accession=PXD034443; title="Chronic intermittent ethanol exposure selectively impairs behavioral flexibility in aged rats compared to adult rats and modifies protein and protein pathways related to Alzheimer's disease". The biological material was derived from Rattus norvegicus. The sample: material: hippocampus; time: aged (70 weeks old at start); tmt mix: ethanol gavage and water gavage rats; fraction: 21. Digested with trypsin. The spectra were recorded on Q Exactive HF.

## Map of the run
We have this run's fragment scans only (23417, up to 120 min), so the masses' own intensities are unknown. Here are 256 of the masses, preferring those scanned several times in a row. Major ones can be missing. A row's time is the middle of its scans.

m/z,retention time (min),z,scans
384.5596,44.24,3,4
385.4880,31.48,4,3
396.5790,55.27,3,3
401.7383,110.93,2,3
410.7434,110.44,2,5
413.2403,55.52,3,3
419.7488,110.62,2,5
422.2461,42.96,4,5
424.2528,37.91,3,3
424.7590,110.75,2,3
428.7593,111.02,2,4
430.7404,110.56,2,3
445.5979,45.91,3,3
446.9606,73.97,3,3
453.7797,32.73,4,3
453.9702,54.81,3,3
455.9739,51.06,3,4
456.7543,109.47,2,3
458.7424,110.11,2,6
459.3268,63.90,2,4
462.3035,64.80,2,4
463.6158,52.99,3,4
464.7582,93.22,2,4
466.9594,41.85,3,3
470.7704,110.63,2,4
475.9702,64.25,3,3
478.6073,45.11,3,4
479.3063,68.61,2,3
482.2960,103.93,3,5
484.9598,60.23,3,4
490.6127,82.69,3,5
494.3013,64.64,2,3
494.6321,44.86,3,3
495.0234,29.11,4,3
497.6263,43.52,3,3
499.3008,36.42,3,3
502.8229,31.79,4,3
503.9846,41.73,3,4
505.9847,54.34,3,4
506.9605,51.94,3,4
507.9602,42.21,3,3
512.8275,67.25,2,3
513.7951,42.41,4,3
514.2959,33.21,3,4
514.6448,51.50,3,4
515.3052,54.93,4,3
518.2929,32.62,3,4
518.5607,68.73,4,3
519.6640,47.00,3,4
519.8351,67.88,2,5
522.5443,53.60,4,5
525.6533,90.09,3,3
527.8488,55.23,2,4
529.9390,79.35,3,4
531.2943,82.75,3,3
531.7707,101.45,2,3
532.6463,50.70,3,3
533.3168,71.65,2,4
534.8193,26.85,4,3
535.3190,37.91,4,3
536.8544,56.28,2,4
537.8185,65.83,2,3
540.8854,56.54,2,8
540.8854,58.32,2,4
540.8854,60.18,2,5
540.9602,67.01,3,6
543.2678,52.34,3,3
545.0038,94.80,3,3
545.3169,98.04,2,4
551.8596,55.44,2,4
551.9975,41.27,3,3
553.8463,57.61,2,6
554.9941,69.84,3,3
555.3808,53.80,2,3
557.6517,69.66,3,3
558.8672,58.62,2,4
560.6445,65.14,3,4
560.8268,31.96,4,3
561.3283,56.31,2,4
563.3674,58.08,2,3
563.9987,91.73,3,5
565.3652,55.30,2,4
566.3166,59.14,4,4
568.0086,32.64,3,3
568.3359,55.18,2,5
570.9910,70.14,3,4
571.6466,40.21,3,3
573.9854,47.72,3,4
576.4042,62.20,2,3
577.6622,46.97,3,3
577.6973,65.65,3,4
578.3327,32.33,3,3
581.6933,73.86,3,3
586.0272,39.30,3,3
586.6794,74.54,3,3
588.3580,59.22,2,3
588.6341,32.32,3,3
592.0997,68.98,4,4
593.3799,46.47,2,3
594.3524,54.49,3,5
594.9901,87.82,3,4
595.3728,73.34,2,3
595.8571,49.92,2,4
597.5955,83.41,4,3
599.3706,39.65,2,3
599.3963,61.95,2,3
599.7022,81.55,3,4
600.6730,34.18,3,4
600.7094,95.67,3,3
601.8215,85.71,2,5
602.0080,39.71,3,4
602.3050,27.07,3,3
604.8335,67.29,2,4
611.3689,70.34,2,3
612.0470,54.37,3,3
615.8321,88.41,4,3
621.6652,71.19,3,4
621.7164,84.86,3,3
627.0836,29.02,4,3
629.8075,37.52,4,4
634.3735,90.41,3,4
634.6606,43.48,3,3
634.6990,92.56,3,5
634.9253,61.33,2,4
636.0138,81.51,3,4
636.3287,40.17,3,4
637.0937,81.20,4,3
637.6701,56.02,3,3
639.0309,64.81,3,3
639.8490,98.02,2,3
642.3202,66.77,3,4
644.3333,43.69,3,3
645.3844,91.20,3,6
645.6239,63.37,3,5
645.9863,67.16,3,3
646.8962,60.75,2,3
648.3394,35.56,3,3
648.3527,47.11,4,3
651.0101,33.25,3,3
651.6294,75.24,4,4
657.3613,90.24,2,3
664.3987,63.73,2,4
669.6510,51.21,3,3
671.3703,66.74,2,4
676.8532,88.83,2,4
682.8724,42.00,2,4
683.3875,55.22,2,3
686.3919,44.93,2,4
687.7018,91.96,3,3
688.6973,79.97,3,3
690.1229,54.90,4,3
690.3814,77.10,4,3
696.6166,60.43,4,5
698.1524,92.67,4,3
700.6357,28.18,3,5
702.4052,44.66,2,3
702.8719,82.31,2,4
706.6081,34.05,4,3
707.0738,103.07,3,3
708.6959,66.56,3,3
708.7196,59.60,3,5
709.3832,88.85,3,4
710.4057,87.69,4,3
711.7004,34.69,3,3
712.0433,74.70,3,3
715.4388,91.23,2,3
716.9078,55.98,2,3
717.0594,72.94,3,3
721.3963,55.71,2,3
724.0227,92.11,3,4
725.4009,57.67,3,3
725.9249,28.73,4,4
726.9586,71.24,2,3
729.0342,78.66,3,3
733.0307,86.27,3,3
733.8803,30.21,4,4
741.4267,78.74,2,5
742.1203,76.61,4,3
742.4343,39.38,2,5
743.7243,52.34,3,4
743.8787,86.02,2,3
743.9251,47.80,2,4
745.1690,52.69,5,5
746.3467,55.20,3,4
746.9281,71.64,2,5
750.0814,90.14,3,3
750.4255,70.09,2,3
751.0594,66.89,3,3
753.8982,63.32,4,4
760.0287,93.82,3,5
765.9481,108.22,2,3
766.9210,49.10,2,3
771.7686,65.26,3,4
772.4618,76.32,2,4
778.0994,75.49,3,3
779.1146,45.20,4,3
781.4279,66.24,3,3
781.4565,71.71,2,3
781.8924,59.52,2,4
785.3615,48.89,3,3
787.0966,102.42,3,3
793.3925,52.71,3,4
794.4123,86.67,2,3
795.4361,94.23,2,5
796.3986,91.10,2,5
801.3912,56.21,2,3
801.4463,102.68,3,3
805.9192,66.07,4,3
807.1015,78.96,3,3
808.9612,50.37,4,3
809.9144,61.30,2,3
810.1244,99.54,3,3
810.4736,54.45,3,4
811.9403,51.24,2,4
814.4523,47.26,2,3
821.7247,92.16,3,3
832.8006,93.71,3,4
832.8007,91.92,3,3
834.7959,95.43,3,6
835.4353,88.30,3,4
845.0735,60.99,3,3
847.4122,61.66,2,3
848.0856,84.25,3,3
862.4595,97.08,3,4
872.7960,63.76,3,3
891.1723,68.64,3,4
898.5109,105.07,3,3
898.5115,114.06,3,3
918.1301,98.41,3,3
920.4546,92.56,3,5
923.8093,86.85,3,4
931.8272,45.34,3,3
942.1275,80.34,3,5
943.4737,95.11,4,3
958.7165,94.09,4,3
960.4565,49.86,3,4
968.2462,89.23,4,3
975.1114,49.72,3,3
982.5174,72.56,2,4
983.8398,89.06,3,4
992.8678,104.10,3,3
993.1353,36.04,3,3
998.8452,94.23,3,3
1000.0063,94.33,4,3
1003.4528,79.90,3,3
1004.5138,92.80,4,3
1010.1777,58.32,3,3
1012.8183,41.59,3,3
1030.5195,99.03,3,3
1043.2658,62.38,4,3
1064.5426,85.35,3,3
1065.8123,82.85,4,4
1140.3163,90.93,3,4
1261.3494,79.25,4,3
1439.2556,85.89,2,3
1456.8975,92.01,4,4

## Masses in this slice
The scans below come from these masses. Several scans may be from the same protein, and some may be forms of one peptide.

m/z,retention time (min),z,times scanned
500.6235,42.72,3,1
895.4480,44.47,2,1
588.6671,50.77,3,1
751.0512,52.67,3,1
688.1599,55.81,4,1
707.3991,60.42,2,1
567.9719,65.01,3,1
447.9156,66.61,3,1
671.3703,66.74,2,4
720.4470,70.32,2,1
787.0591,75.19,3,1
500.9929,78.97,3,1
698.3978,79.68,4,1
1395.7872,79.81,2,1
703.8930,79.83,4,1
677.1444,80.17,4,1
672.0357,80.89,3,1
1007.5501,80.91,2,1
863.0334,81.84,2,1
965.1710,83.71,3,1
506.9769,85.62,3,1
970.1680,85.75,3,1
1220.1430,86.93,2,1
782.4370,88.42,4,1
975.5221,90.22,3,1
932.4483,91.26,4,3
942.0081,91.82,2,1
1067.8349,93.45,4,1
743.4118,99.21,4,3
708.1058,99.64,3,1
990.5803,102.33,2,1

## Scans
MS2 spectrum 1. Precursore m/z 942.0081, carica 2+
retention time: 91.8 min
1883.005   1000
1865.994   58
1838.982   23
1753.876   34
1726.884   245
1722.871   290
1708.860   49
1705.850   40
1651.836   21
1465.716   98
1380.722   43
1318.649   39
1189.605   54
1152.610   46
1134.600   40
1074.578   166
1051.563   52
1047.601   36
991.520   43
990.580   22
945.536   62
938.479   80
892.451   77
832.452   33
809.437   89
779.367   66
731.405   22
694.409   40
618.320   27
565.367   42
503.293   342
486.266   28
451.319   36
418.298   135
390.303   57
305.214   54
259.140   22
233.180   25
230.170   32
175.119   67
Assignments:
175.12: y1
259.14: y2-NH3
305.21: whole tag
390.30: a1
418.30: b1
486.27: y4-NH3
503.29: y4
565.37: b2
618.32: y5
694.41: b3
731.41: y6
809.44: b4
832.45: y7
938.48: b5
945.54: y8
1051.56: b6
1074.58: y9
1134.60: b7-H2O
1152.61: b7
1189.61: y10
1318.65: y11
1380.72: b9
1465.72: y12
1883.01: parent
Candidate: [+304.2071]-LFEDELTLDNLTR
Assignment confidence: 0.99
From: Mitochondrial proton/calcium exchanger protein (Letm1, Q5XIN6)

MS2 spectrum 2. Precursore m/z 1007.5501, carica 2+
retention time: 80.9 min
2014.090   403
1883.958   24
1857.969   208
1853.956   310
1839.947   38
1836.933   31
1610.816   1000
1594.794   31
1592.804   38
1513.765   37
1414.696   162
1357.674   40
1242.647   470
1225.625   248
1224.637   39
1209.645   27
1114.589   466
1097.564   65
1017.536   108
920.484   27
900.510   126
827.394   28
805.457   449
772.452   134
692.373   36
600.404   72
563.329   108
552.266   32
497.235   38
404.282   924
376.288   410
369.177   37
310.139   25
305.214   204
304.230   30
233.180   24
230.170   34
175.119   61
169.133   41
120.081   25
Assignments:
120.08: imm(F)
175.12: y1
305.21: whole tag
310.14: int PPD
369.18: int PVGD
376.29: a1
404.28: b1
497.24: int PVGDQ
552.27: int PPDIE
563.33: y4
600.40: b3
692.37: y5
772.45: b5
805.46: y6
900.51: b6
920.48: y7
1017.54: y8
1097.56: y9-NH3
1114.59: y9
1209.65: b9
1224.64: y10-H2O
1225.63: y10-NH3
1242.65: y10
1357.67: y11
1414.70: y12
1513.77: y13
1592.80: y14-H2O
1610.82: y14
2014.09: parent
Candidate: [+304.2071]-VPVGDQPPDIEFQIR
Assignment confidence: 0.99
From: Dynamin-1 (Dnm1, P21575)

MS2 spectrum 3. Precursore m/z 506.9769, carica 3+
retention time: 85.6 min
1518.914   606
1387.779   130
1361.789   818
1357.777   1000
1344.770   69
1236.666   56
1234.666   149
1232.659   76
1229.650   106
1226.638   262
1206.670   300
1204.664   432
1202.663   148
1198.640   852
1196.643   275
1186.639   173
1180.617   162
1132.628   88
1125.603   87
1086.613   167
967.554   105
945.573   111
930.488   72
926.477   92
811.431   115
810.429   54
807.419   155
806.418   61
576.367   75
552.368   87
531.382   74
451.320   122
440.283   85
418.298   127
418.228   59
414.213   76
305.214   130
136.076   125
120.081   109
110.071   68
Assignments:
305.21: whole tag
418.30: b1
451.32: y1
531.38: b2
552.37: y2
967.55: b5
1518.91: parent
Candidate: [+304.2071]-LLWIDTK[+304.2071] with a sodium ion in place of a proton (+21.982 Da) (unlocalised)
Assignment confidence: 0.40
From: Mitochondrial proton/calcium exchanger protein (Letm1, Q5XIN6) (or a close relative), if the peptide is right

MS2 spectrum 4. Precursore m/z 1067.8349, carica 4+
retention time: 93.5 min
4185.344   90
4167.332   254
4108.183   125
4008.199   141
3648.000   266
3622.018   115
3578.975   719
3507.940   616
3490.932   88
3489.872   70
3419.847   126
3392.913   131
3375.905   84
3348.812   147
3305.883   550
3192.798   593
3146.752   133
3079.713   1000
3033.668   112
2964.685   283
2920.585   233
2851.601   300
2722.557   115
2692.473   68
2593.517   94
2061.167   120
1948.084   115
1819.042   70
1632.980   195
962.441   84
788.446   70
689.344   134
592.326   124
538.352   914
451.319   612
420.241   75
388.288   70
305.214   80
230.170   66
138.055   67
Assignments:
305.21: whole tag
420.24: b1
451.32: y1
538.35: y2
592.33: b3
689.34: y3
788.45: b5
962.44: y6
1632.98: b10
1819.04: b12
1948.08: b13
2061.17: b14
3375.91: b23-H2O
3490.93: b24-H2O
Candidate: [+304.2071]-DTAPVLEGLK[+304.2071]GEEITK[+304.2071]EEIDILSDAC[+47.9847]SK[+304.2071]
Assignment confidence: 0.40
From: Mitochondrial proton/calcium exchanger protein (Letm1, Q5XIN6), if the peptide is right

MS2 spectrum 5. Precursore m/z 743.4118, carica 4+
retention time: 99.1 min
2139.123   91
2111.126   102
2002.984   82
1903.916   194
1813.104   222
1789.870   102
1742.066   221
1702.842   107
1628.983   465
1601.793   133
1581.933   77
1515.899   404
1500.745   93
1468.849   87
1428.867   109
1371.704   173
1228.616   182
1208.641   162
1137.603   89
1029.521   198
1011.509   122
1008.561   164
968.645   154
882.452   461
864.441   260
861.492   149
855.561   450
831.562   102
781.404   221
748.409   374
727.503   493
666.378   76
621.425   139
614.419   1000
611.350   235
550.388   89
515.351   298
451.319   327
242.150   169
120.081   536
Assignments:
120.08: imm(F)
242.15: int LQ
451.32: y1
515.35: b2
611.35: y2
614.42: b3
727.50: b4
748.41: y3
855.56: b5
861.49: y4
968.65: b6
1008.56: y5
1137.60: y6
1208.64: y7
1371.70: y8
1500.75: y9
1601.79: y10
1702.84: y11
1789.87: y12
1903.92: y13
2002.98: y14
Candidate: [+304.2071]-PLVLQLVNSTTEYAEFLHC[+57.0215]K[+304.2071]
Assignment confidence: 0.99
From: Dynamin-1 (Dnm1, P21575)

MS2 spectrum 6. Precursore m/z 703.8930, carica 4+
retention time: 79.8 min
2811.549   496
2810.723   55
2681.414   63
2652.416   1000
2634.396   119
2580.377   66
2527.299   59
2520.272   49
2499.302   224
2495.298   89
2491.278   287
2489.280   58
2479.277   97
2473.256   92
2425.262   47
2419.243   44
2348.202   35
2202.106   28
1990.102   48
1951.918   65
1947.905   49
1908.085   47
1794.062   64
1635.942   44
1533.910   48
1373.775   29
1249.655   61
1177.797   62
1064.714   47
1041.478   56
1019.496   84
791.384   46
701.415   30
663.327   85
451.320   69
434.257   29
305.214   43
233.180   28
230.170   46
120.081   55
Assignments: none
Candidate: none found

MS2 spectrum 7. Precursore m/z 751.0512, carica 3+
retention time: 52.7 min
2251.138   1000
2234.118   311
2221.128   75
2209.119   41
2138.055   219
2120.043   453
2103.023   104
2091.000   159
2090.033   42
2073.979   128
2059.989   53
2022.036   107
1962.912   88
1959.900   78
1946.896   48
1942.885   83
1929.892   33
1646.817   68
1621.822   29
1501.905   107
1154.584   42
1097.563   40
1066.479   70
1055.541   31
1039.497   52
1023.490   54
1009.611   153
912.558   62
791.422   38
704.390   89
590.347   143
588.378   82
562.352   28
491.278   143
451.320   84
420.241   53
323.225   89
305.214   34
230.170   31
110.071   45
Assignments: none
Candidate: none found

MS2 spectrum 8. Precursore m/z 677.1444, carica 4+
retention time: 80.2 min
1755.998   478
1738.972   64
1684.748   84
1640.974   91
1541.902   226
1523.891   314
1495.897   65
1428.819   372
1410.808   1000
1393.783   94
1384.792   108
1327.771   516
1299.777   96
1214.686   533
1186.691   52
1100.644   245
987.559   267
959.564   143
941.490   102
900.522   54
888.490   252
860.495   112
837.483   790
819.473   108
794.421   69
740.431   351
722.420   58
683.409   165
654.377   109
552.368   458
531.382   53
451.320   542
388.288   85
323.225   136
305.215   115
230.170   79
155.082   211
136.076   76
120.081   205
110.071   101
Assignments:
110.07: imm(H)
136.08: imm(Y)
155.08: int PG
305.22: whole tag
451.32: y1
552.37: y2
654.38: b3
683.41: y3
722.42: y4-H2O
740.43: y4
819.47: y5-H2O
837.48: y5
860.50: a5
888.49: b5
959.56: a6
987.56: b6
1100.64: b7
1186.69: a8
1214.69: b8
1299.78: a9
1327.77: b9
1410.81: b10-H2O
1428.82: b10
1523.89: b11-H2O
1541.90: b11
1640.97: b12
1738.97: b13-NH3
1756.00: b13
Candidate: [+304.2071]-VYSPHVLNLTLVDLPGMTK[+304.2071]
Assignment confidence: 0.99
From: Dynamin-1 (Dnm1, P21575)

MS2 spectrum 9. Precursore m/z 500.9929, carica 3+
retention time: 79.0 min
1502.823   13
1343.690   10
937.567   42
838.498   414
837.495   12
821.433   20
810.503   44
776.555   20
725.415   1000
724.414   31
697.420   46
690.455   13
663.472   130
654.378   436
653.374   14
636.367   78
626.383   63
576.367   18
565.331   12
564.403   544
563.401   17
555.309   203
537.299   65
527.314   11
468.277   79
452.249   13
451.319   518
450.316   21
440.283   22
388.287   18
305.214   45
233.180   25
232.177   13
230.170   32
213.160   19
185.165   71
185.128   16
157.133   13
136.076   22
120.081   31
Assignments:
136.08: imm(Y)
157.13: int AL-CO
185.13: int AL
185.17: int LV-CO
213.16: int LV
305.21: whole tag
440.28: a1
451.32: y1
468.28: b1
527.31: a2
537.30: b2-H2O
555.31: b2
564.40: y2
626.38: a3
636.37: b3-H2O
654.38: b3
663.47: y3
697.42: a4
725.42: b4
776.56: y4
810.50: a5
838.50: b5
937.57: b6
Candidate: [+304.2071]-YSVALVLK[+304.2071]
Assignment confidence: 0.99
From: COMM domain-containing protein 5 (Commd5, Q9ERR2)

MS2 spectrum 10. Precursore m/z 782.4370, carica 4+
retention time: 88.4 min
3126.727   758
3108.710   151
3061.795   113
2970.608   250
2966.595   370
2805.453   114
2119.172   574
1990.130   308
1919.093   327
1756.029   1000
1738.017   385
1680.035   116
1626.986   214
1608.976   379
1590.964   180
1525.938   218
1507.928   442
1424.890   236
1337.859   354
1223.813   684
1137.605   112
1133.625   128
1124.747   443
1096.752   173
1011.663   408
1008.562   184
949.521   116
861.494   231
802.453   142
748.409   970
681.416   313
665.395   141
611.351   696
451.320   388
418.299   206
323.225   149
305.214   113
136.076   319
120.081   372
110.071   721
Compared with scan 5, the neutral mass is about 156.10 Da heavier. The peaks in common include that scan's y1, y2, y3, y4, y5 and y6. Moved by the same mass: that scan's b5 to 1011.66 (b6 here), b6 to 1124.75 (b7 here).
Assignments:
110.07: imm(H)
120.08: imm(F)
136.08: imm(Y)
305.21: whole tag
451.32: y1
611.35: y2
748.41: y3
861.49: y4
1008.56: y5
1011.66: b6
1096.75: a7
1124.75: b7
1133.63: b17++
1137.61: y6
1223.81: b8
1337.86: b9
1424.89: b10
1507.93: b11-H2O
1525.94: b11
1608.98: b12-H2O
1626.99: b12
1738.02: b13-H2O
1756.03: b13
1919.09: b14
1990.13: b15
2119.17: b16
3126.73: parent
Candidate: [+304.2071]-RPLVLQLVNSTTEYAEFLHC[+57.0215]K[+304.2071]
Assignment confidence: 0.99
From: Dynamin-1 (Dnm1, P21575)

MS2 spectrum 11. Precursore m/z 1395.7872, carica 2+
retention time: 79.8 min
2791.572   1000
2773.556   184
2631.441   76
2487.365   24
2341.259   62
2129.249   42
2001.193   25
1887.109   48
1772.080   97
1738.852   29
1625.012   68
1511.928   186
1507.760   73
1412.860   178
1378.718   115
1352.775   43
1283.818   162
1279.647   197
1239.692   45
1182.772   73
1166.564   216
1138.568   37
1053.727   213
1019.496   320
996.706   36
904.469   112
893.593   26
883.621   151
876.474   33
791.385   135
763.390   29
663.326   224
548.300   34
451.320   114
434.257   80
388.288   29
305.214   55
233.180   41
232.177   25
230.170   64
Assignments:
305.21: whole tag
434.26: b1
451.32: y1
548.30: b2
663.33: b3
763.39: a4
791.39: b4
876.47: a5
883.62: y2
904.47: b5
996.71: y3
1019.50: b6
1053.73: y4
1138.57: a7
1166.56: b7
1182.77: y5
1279.65: b8
1283.82: y6
1378.72: b9
1412.86: y7
1507.76: b10
1511.93: y8
1625.01: y9
1772.08: y10
1887.11: y11
Candidate: [+304.2071]-ENDQLDFIVETEGLK[+304.2071]K[+304.2071]
Assignment confidence: 0.99
From: Tripartite motif-containing protein 2 (Trim2, D3ZQG6)

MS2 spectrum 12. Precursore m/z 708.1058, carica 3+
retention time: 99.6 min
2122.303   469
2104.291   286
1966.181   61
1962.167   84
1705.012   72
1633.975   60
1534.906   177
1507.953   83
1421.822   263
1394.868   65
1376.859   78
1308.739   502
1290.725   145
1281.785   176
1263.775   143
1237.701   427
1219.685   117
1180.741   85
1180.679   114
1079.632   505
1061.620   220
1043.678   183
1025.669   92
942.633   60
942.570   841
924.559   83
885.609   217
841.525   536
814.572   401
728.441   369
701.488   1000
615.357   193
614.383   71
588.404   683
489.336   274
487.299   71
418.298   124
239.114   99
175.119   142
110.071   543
Assignments:
110.07: imm(H)
175.12: y1
239.11: int TH
418.30: b1
487.30: y4
489.34: b2
588.40: b3
615.36: y5
701.49: b4
728.44: y6
814.57: b5
841.53: y7
885.61: b6
924.56: y8-H2O
942.57: y8
942.63: b7
1025.67: b8-H2O
1043.68: b8
1061.62: y9-H2O
1079.63: y9
1180.68: y10
1180.74: b9
1219.69: y11-H2O
1237.70: y11
1263.78: b10-H2O
1281.79: b10
1290.73: y12-H2O
1308.74: y12
1376.86: b11-H2O
1394.87: b11
1421.82: y13
1507.95: b12
1534.91: y14
1633.98: y15
1705.01: y16
2122.30: parent
Candidate: [+304.2071]-LAVLLAGTHTLLQQALR
Assignment confidence: 0.99
From: COMM domain-containing protein 5 (Commd5, Q9ERR2)

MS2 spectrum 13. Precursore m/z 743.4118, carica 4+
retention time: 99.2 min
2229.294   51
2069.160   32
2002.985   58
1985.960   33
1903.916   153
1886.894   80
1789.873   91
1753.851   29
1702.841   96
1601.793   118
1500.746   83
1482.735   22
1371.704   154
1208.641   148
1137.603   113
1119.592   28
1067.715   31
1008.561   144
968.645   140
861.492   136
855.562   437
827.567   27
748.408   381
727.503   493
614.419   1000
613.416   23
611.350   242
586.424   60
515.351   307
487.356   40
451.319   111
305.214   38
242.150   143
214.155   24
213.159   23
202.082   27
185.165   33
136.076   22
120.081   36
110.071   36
The same precursor as scan 5 and at about the same time. Shared peaks include scan 5's y7, y8, y9, y10, y11, y12, y13 and y14.
Assignments:
110.07: imm(H)
120.08: imm(F)
136.08: imm(Y)
185.17: int LV-CO
202.08: int NS
213.16: int LV
214.16: int LQ-CO
242.15: int LQ
305.21: whole tag
451.32: y1
487.36: a2
515.35: b2
586.42: a3
611.35: y2
614.42: b3
727.50: b4
748.41: y3
827.57: a5
855.56: b5
861.49: y4
968.65: b6
1008.56: y5
1067.72: b7
1119.59: y6-H2O
1137.60: y6
1208.64: y7
1371.70: y8
1482.74: y9-H2O
1500.75: y9
1601.79: y10
1702.84: y11
1789.87: y12
1886.89: y13-NH3
1903.92: y13
1985.96: y14-NH3
2002.99: y14
Candidate: [+304.2071]-PLVLQLVNSTTEYAEFLHC[+57.0215]K[+304.2071]
Assignment confidence: 0.99
From: Dynamin-1 (Dnm1, P21575)

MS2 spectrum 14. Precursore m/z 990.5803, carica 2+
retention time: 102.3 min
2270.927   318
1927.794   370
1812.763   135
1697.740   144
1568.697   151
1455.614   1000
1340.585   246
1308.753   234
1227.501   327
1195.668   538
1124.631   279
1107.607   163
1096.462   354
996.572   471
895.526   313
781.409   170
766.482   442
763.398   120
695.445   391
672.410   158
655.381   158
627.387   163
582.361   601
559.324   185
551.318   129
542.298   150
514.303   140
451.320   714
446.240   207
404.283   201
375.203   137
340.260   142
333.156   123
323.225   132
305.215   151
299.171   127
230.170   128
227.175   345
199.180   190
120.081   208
Assignments:
120.08: imm(F)
199.18: a2
227.18: b2
299.17: int LAN
305.22: whole tag
333.16: int ANF
340.26: b3
375.20: int NFL
446.24: int LANF
451.32: y1
582.36: y2
655.38: b6-NH3
672.41: b6
695.45: y3
766.48: y4
895.53: y5
996.57: y6
1107.61: y7-NH3
1124.63: y7
1195.67: y8
1308.75: y9
Candidate: ILLANFLAQTEALMK[+304.2071]
Assignment confidence: 0.99
From: Glucose-6-phosphate isomerase (Gpi, Q6P6V0)

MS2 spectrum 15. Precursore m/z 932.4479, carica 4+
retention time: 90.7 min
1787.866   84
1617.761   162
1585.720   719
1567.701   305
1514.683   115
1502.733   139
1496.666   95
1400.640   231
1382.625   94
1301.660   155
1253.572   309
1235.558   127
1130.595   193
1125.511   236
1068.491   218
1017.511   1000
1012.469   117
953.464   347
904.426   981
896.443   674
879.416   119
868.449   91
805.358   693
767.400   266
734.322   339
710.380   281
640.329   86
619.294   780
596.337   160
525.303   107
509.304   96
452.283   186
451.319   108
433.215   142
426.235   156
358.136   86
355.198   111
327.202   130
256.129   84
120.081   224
Assignments:
120.08: imm(F)
256.13: int PTG
327.20: int GVAV
355.20: int PTGV
358.14: int NGEG
426.24: int PTGVA
433.22: y4
452.28: b1
509.30: b2
525.30: int PTGVAV
596.34: b3
619.29: y5
710.38: b4
734.32: y6
767.40: b5
805.36: y7
868.45: a6
879.42: b6-NH3
896.44: b6
904.43: y8
953.46: b7
1017.51: y9
1068.49: b8
1125.51: b9
1130.60: y10
1235.56: b10-H2O
1253.57: b10
1301.66: y12
1382.63: b11-H2O
1400.64: b11
1496.67: b12-H2O
1502.73: y14
1514.68: b12
1567.70: b13-H2O
1585.72: b13
1617.76: y15
1787.87: y17
Candidate: [+304.2071]-FGSNGEGN[+0.9840]GQFNAPTGVAVDSNGNIIVADWGNSR
Assignment confidence: 0.99
From: Tripartite motif-containing protein 2 (Trim2, D3ZQG6)

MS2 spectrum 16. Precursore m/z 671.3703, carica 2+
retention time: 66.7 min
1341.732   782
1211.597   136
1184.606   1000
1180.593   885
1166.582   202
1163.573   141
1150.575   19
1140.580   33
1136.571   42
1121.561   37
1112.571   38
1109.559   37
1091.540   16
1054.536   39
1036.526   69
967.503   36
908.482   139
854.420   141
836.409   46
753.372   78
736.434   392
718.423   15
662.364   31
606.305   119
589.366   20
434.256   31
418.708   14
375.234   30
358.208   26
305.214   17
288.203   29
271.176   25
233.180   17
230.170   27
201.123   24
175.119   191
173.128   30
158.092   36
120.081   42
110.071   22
Assignments:
120.08: imm(F)
158.09: y1-NH3
175.12: y1
271.18: y2-NH3
288.20: y2
305.21: whole tag
358.21: y3-NH3
375.23: y3
434.26: b1
589.37: y5
606.31: b3
662.36: parent-H2O++
718.42: y6-H2O
736.43: y6
753.37: b4
836.41: b5-H2O
854.42: b5
908.48: y8
967.50: b6
1036.53: b7-H2O
1054.54: b7
1341.73: parent
Candidate: [+304.2071]-EGDFTLSLR
Assignment confidence: 0.99
From: Tripartite motif-containing protein 2 (Trim2, D3ZQG6)

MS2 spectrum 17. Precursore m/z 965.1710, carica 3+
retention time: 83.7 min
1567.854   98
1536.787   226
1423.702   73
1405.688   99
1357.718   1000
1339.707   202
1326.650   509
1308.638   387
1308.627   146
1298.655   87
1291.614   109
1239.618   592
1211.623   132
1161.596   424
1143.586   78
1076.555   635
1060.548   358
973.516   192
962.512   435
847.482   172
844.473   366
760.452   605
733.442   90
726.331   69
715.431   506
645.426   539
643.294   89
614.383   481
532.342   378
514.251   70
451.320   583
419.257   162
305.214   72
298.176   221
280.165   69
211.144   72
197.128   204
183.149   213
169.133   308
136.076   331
Assignments:
136.08: imm(Y)
169.13: int PV-CO
183.15: int PI-CO
197.13: int PV
211.14: int PI
280.17: int SPI-H2O
298.18: int SPI
305.21: whole tag
419.26: b1
451.32: y1
514.25: int PVTSE
532.34: b2
614.38: y2
643.29: int PVTSEE
645.43: b3
715.43: y3
760.45: b4
844.47: y4
847.48: b5
962.51: b6
973.52: y5
1060.55: y6
1076.56: b7
1143.59: y7-H2O
1161.60: y7
1211.62: a8
1239.62: b8
1298.66: a9
1308.64: b9-H2O
1326.65: b9
1339.71: y9-H2O
1357.72: y9
1405.69: b10-H2O
1423.70: b10
1536.79: b11
1567.85: y11
Candidate: [+304.2071]-NILDSDNYSPIPVTSEETYK[+304.2071]
Assignment confidence: 0.99
From: Exocyst complex component (Exoc6b, A0ABK0M2U2)

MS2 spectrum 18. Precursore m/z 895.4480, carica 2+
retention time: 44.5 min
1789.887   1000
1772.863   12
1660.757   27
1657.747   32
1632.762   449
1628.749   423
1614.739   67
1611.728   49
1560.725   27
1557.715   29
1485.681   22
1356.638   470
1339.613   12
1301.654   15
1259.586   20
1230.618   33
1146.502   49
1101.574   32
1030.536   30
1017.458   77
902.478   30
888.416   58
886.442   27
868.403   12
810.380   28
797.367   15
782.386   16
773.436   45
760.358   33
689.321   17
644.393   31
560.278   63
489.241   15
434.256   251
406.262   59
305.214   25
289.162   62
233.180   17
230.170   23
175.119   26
Assignments:
175.12: y1
289.16: y3
305.21: whole tag
406.26: a1
434.26: b1
489.24: y5
560.28: y6
644.39: b3
689.32: y7
760.36: y8
773.44: b4
886.44: parent-H2O++
888.42: y9
902.48: b5
1017.46: y10
1030.54: b6
1101.57: b7
1146.50: y11
1230.62: b8
1259.59: y12
1301.65: b9
1339.61: y13-NH3
1356.64: y13
1789.89: parent
Candidate: [+304.2071]-EPLEEQAEAAEGGR
Assignment confidence: 0.99
From: Myosin XVIIIa (Myo18a, A0A8I5Y6H7)

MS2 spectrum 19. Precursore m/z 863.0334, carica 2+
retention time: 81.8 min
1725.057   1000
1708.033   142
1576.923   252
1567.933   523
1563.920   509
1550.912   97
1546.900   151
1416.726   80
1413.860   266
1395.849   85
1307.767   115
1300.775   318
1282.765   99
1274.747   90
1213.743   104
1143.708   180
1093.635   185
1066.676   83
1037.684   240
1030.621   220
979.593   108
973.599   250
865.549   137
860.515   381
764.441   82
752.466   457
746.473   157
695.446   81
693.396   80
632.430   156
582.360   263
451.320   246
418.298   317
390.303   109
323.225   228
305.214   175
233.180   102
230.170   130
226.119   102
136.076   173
Assignments:
305.21: whole tag
390.30: a1
418.30: b1
451.32: y1
582.36: y2
632.43: b3
695.45: y3
746.47: b4
752.47: y4
860.52: b5
865.55: y5
973.60: b6
979.59: y6
1030.62: b7
1093.64: y7
1143.71: b8
1274.75: b9
1307.77: y9
1725.06: parent
Candidate: [+304.2071]-LTINNIGIMK[+304.2071]
Assignment confidence: 0.99
From: Dynamin-1 (Dnm1, P21575)

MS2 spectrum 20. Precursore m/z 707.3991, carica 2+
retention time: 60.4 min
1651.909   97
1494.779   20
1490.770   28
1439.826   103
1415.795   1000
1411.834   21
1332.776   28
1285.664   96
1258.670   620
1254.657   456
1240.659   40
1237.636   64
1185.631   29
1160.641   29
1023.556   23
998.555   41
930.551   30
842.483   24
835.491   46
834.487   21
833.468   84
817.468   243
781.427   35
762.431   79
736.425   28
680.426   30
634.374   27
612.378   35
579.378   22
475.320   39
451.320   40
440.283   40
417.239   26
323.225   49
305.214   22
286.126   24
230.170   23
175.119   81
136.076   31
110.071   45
Assignments:
136.08: imm(Y)
175.12: y1
305.21: whole tag
417.24: y3
634.37: b3
834.49: b5
Candidate: [+304.2071]-SLETVYLER
Assignment confidence: 0.90
From: Protein phosphatase 1 regulatory subunit 7 (Ppp1r7, Q5HZV9)

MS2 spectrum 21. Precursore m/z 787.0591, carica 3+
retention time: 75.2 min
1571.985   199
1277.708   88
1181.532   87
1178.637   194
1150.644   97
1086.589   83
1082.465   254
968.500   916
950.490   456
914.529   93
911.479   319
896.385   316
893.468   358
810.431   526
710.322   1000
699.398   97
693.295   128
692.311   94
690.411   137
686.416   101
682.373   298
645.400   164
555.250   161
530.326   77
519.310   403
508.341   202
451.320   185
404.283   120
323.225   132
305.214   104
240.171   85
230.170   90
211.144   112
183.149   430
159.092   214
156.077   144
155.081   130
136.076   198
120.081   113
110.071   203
Assignments:
110.07: imm(H)
136.08: imm(Y)
155.08: int GP
156.08: y1
159.09: imm(W)
183.15: int PI-CO
211.14: int PI
305.21: whole tag
404.28: b1
519.31: b2
555.25: int PGTNGQ
682.37: b3
692.31: y7-H2O
693.30: y7-NH3
710.32: y7
810.43: b4
893.47: b5-H2O
896.39: y9
911.48: b5
950.49: b6-H2O
968.50: b6
1082.47: y10
1150.64: a8
1178.64: b8
1181.53: y11
1277.71: b9
Candidate: [+304.2071]-VDYQTGPIVWGEPGTNGQH
Assignment confidence: 0.99
From: Glucose-6-phosphate isomerase (Gpi, Q6P6V0)

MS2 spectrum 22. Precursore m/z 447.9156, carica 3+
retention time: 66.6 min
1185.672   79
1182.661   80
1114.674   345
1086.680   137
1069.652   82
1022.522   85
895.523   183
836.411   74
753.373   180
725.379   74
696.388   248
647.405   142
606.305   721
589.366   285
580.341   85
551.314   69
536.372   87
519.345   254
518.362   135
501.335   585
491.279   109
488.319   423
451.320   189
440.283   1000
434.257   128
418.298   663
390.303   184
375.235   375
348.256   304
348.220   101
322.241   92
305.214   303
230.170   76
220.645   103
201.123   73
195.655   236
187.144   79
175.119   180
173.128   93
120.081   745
Same neutral mass as scan 16, at another charge and at about the same time. Recurring here: that scan's b1, b3, b4, y1, y3 and y5.
Assignments:
120.08: imm(F)
175.12: y1
305.21: whole tag
375.24: y3
434.26: b1
488.32: y4
491.28: b2
589.37: y5
606.31: b3
725.38: a4
753.37: b4
836.41: b5-H2O
Candidate: [+304.2071]-EGDFTLSLR
Assignment confidence: 0.99
From: Tripartite motif-containing protein 2 (Trim2, D3ZQG6)

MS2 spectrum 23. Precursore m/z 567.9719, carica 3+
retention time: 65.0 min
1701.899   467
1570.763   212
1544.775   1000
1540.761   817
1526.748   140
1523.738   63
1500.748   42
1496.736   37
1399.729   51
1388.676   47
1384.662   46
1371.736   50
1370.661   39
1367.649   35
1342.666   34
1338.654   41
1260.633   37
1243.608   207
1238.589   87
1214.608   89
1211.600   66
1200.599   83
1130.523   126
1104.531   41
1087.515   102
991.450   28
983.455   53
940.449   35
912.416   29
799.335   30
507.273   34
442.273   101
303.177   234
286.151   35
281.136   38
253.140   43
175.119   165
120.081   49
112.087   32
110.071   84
Assignments:
110.07: imm(H)
112.09: imm(R-NH3)
120.08: imm(F)
175.12: y1
286.15: y2-NH3
303.18: y2
442.27: b1
799.34: y6-NH3
912.42: y7-NH3
983.46: y8-NH3
1130.52: y9-NH3
1243.61: y10-NH3
1260.63: y10
1371.74: a9
1399.73: b9
1701.90: parent
Candidate: [+304.2071]-HIFALFNTEQR and a sodium ion in place of a proton (+21.982 Da), position not fixed by the fragments
Assignment confidence: 0.40
From: Dynamin-1 (Dnm1, P21575), if the peptide is right

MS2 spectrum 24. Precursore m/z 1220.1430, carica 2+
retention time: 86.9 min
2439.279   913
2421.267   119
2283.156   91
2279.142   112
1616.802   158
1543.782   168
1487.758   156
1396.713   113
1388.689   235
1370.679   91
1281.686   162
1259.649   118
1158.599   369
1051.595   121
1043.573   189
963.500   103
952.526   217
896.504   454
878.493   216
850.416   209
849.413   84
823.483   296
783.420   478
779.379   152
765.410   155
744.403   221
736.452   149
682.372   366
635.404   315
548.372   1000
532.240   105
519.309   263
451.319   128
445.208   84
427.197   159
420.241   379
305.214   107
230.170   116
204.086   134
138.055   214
Assignments:
305.21: whole tag
420.24: b1
451.32: y1
519.31: b2
548.37: y2
635.40: y3
682.37: b3
736.45: y4
765.41: b4-H2O
783.42: b4
823.48: y5
878.49: b5-H2O
896.50: b5
952.53: y6
1043.57: b6
1051.60: y7
1158.60: b7
1259.65: b8
1281.69: y9
1370.68: b9-H2O
1388.69: b9
1396.71: y10
1487.76: b10
1543.78: y11
1616.80: b11
2439.28: parent
Candidate: [+304.2071]-DVYTIFDTEVESTSPK[+304.2071]
Assignment confidence: 0.99
From: Exocyst complex component (Exoc6b, A0ABK0M2U2)

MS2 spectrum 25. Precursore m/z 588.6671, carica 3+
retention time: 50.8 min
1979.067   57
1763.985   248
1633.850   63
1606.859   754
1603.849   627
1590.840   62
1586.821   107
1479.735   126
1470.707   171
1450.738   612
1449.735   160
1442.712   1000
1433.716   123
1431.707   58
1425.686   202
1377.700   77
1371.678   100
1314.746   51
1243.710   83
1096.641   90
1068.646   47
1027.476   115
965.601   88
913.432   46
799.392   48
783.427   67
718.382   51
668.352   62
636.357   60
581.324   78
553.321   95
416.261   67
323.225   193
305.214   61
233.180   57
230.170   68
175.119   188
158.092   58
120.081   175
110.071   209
Assignments:
120.08: imm(F)
158.09: y1-NH3
175.12: y1
305.21: whole tag
668.35: y5
799.39: y6
913.43: y7
965.60: b3
1027.48: y8
1068.65: a4
1096.64: b4
1243.71: b5
1314.75: b6
1763.99: parent
Candidate: [+304.2071]-K[+304.2071]NNMFAQFR
Assignment confidence: 0.99
From: Exocyst complex component (Exoc6b, A0ABK0M2U2)

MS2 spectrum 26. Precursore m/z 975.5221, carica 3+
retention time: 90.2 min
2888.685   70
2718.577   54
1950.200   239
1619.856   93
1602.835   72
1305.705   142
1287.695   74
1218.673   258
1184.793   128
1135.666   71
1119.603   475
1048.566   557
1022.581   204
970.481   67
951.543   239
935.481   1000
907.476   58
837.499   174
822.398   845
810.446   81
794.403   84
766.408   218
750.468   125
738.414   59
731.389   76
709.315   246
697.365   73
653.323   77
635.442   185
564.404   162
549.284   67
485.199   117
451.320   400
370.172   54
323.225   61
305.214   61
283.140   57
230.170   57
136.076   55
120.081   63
Assignments:
283.14: int PAN
305.21: whole tag
370.17: int SPAN
451.32: y1
485.20: int PANSD
549.28: b2
564.40: y2
635.44: y3
709.32: b3
750.47: y4
794.40: a4
822.40: b4
837.50: y5
935.48: b5
951.54: y6
1022.58: y7
1048.57: b6
1119.60: b7
1135.67: y8
1218.67: b8
1287.70: b9-H2O
1305.71: b9
1602.84: y13-NH3
1619.86: y13
Candidate: [+304.2071]-EN[+0.9840]C[+57.0215]LILAVSPANSDLANSDALK[+304.2071]
Assignment confidence: 0.98
From: Dynamin-1 (Dnm1, P21575)

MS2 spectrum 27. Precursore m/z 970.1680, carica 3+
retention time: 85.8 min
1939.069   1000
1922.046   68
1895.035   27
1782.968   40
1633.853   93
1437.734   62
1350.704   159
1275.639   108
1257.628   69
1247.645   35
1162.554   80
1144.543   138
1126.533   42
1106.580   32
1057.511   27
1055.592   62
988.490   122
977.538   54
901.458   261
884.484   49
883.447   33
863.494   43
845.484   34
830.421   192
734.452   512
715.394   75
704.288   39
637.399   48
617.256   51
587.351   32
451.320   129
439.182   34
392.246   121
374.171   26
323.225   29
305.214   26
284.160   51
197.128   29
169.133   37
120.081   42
Assignments:
120.08: imm(F)
169.13: int PV-CO
197.13: int PV
284.16: int PVS
305.21: whole tag
374.17: int PFE
392.25: b1
439.18: int PPED
451.32: y1
617.26: int PFENE
637.40: y2
715.39: b4
734.45: y3
830.42: b5
845.48: y4-H2O
863.49: y4
883.45: b6-H2O
901.46: b6
977.54: y5
988.49: b7
1057.51: b8-H2O
1106.58: y6
1144.54: b9-H2O
1162.55: b9
1247.65: a10
1257.63: b10-H2O
1275.64: b10
1350.70: y8
1437.73: y9
1633.85: y11
Candidate: [+304.2071]-SPPEDASSSLPVSPFENEPWK[+304.2071]
Assignment confidence: 0.99
From: Small ribosomal subunit protein mS40 (Mrps18b, F6Q5K7)

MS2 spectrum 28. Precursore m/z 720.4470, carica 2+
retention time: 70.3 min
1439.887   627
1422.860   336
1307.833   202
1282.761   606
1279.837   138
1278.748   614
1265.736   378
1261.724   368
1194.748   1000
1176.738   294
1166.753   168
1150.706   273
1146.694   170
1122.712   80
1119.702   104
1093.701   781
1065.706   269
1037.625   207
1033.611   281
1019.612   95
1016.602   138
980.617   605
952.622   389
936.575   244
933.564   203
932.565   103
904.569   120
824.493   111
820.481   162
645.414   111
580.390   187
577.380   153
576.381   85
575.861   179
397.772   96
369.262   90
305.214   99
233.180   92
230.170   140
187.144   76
Assignments:
305.21: whole tag
645.41: b6-H2O++
952.62: a3
980.62: b3
1065.71: a4
1093.70: b4
1166.75: a5
1176.74: b5-H2O
1194.75: b5
1279.84: a6
1307.83: b6
1439.89: parent
Candidate: [+304.2071]-K[+304.2071]GWLTIN
Assignment confidence: 0.85
From: Dynamin-1 (Dnm1, P21575)

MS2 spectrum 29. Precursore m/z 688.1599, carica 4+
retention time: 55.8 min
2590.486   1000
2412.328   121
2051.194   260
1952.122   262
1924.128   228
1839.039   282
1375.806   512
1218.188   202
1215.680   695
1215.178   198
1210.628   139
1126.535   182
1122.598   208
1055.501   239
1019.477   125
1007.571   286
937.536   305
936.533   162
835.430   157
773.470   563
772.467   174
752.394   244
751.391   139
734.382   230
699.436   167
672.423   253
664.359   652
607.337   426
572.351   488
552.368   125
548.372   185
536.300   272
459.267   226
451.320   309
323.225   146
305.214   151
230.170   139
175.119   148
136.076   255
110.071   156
Assignments:
305.21: whole tag
451.32: y1
552.37: y2
699.44: y3
1839.04: b11
1924.13: a12
1952.12: b12
2051.19: b13
Candidate: [+304.2071]-K[+304.2071]VFEGNRPTNSIVFTK[+304.2071]
Assignment confidence: 0.80
From: Glucose-6-phosphate isomerase (Gpi, Q6P6V0), if the peptide is right

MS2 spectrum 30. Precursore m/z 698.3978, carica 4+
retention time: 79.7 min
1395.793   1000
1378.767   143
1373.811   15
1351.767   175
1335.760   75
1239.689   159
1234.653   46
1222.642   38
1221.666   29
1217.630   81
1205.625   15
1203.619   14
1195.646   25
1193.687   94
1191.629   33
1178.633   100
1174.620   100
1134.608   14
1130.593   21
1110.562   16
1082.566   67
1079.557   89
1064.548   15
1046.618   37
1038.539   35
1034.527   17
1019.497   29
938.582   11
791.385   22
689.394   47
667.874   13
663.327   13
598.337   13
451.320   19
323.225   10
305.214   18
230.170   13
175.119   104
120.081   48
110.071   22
The same neutral mass as scan 11, in a different charge state and at about the same time. Recurring here: that scan's b3, b4, b6 and y1.
Assignments:
120.08: imm(F)
305.21: whole tag
451.32: y1
663.33: b3
791.39: b4
1019.50: b6
1395.79: parent++
Candidate: [+304.2071]-ENDQLDFIVETEGLK[+304.2071]K[+304.2071]
Assignment confidence: 0.90
From: Tripartite motif-containing protein 2 (Trim2, D3ZQG6)

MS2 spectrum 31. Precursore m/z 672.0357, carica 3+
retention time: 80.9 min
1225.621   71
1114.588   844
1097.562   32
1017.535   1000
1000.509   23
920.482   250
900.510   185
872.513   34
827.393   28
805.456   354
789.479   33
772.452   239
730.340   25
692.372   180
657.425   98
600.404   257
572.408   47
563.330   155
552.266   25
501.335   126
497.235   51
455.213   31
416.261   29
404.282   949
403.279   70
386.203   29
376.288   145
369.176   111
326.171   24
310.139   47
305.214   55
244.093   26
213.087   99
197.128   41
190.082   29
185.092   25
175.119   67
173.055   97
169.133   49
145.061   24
The same neutral mass as scan 2, in a different charge state and at about the same time. Shared peaks include scan 2's b6, y1, y4, y5, y6, y7, y8 and y9.
Assignments:
145.06: int GD-CO
169.13: int PV-CO
173.06: int GD
175.12: y1
185.09: int PD-CO
197.13: int PV
213.09: int PD
244.09: int DQ
305.21: whole tag
310.14: int PPD
326.17: int PDI
369.18: int PVGD
376.29: a1
404.28: b1
416.26: y3
455.21: int PDIE
497.24: int PVGDQ
501.34: b2
552.27: int PPDIE
563.33: y4
572.41: a3
600.40: b3
657.43: b4
692.37: y5
730.34: int PDIEFQ
772.45: b5
805.46: y6
872.51: a6
900.51: b6
920.48: y7
1000.51: y8-NH3
1017.54: y8
1097.56: y9-NH3
1114.59: y9
1225.62: y10-NH3
Candidate: [+304.2071]-VPVGDQPPDIEFQIR
Assignment confidence: 0.99
From: Dynamin-1 (Dnm1, P21575)

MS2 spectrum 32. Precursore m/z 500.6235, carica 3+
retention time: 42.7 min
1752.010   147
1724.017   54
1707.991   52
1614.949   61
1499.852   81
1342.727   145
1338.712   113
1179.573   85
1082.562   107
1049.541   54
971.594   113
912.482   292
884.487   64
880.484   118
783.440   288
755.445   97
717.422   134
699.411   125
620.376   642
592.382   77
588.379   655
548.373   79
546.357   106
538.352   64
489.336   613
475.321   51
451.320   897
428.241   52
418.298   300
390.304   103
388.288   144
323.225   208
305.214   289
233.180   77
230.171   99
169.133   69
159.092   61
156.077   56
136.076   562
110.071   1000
Assignments:
110.07: imm(H)
136.08: imm(Y)
305.21: whole tag
390.30: a1
418.30: b1
451.32: y1
489.34: b2
588.38: y2
592.38: a3
620.38: b3
699.41: y3-H2O
717.42: y3
755.45: a4
783.44: b4
880.48: y4
884.49: a5
912.48: b5
1049.54: b6
1082.56: y6
1499.85: parent
Candidate: [+304.2071]-IAMYEHK[+304.2071]
Assignment confidence: 0.99
From: Glucose-6-phosphate isomerase (Gpi, Q6P6V0)

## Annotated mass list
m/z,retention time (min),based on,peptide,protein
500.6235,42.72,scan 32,[+304.2071]-IAMYEHK[+304.2071],Gpi
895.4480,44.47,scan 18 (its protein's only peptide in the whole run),[+304.2071]-EPLEEQAEAAEGGR,Myo18a (rests on one peptide)
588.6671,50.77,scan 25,[+304.2071]-K[+304.2071]NNMFAQFR,Exoc6b
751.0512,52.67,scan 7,unlabelled,-
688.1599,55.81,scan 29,[+304.2071]-K[+304.2071]VFEGNRPTNSIVFTK[+304.2071] (uncertain),"Gpi, if the peptide is right"
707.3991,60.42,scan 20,[+304.2071]-SLETVYLER,Ppp1r7
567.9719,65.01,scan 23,[+304.2071]-HIFALFNTEQR with a sodium ion in place of a proton (+21.982 Da) (unlocalised) (only a guess),"Dnm1, if the peptide is right"
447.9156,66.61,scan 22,[+304.2071]-EGDFTLSLR,Trim2
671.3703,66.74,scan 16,[+304.2071]-EGDFTLSLR,Trim2
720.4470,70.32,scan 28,[+304.2071]-K[+304.2071]GWLTIN,Dnm1
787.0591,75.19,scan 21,[+304.2071]-VDYQTGPIVWGEPGTNGQH,Gpi
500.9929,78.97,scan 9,[+304.2071]-YSVALVLK[+304.2071],Commd5
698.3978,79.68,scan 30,[+304.2071]-ENDQLDFIVETEGLK[+304.2071]K[+304.2071],Trim2
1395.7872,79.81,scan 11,[+304.2071]-ENDQLDFIVETEGLK[+304.2071]K[+304.2071],Trim2
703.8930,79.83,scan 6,unlabelled,-
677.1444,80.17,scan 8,[+304.2071]-VYSPHVLNLTLVDLPGMTK[+304.2071],Dnm1
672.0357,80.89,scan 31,[+304.2071]-VPVGDQPPDIEFQIR,Dnm1
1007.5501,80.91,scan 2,[+304.2071]-VPVGDQPPDIEFQIR,Dnm1
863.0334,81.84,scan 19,[+304.2071]-LTINNIGIMK[+304.2071],Dnm1
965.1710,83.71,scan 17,[+304.2071]-NILDSDNYSPIPVTSEETYK[+304.2071],Exoc6b
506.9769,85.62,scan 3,[+304.2071]-LLWIDTK[+304.2071] with a sodium ion in place of a proton (+21.982 Da); the site is not settled (only a guess),"Letm1 (or a close relative), if the peptide is right"
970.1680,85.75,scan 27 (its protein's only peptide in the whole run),[+304.2071]-SPPEDASSSLPVSPFENEPWK[+304.2071],Mrps18b (rests on one peptide)
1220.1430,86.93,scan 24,[+304.2071]-DVYTIFDTEVESTSPK[+304.2071],Exoc6b
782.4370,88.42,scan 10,[+304.2071]-RPLVLQLVNSTTEYAEFLHC[+57.0215]K[+304.2071],Dnm1
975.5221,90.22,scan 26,[+304.2071]-EN[+0.9840]C[+57.0215]LILAVSPANSDLANSDALK[+304.2071],Dnm1
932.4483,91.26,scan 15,[+304.2071]-FGSNGEGN[+0.9840]GQFNAPTGVAVDSNGNIIVADWGNSR,Trim2
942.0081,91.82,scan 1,[+304.2071]-LFEDELTLDNLTR,Letm1
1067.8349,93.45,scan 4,[+304.2071]-DTAPVLEGLK[+304.2071]GEEITK[+304.2071]EEIDILSDAC[+47.9847]SK[+304.2071] (only a guess),"Letm1, if the peptide is right"
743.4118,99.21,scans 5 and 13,[+304.2071]-PLVLQLVNSTTEYAEFLHC[+57.0215]K[+304.2071],Dnm1
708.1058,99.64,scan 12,[+304.2071]-LAVLLAGTHTLLQQALR,Commd5
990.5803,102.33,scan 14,ILLANFLAQTEALMK[+304.2071],Gpi

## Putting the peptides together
- Scans 2, 5, 8, 10, 13, 19, 26, 28 and 31: 7 peptides of Dynamin-1 (Dnm1, P21575). These scans cover residues 67-87, 124-157, 167-188 and 523-535 of its 864 residues. Scan 23 may belong here too.
- Scans 9 and 12: 2 peptides of COMM domain-containing protein 5 (Commd5, Q9ERR2). These scans cover residues 82-98 and 202-209 of its 224 residues.
- Scans 11, 15, 16, 22 and 30: 3 peptides of Tripartite motif-containing protein 2 (Trim2, D3ZQG6). These scans cover residues 295-310, 398-406 and 659-692 of its 744 residues.
- Scans 14, 21 and 32: 3 peptides of Glucose-6-phosphate isomerase (Gpi, Q6P6V0). These scans cover residues 371-389, 424-438 and 491-497 of its 558 residues. Scan 29 may belong here too.
- Scans 17, 24 and 25: 3 peptides of Exocyst complex component (Exoc6b, A0ABK0M2U2). These scans cover residues 248-263, 446-465 and 780-788 of its 814 residues.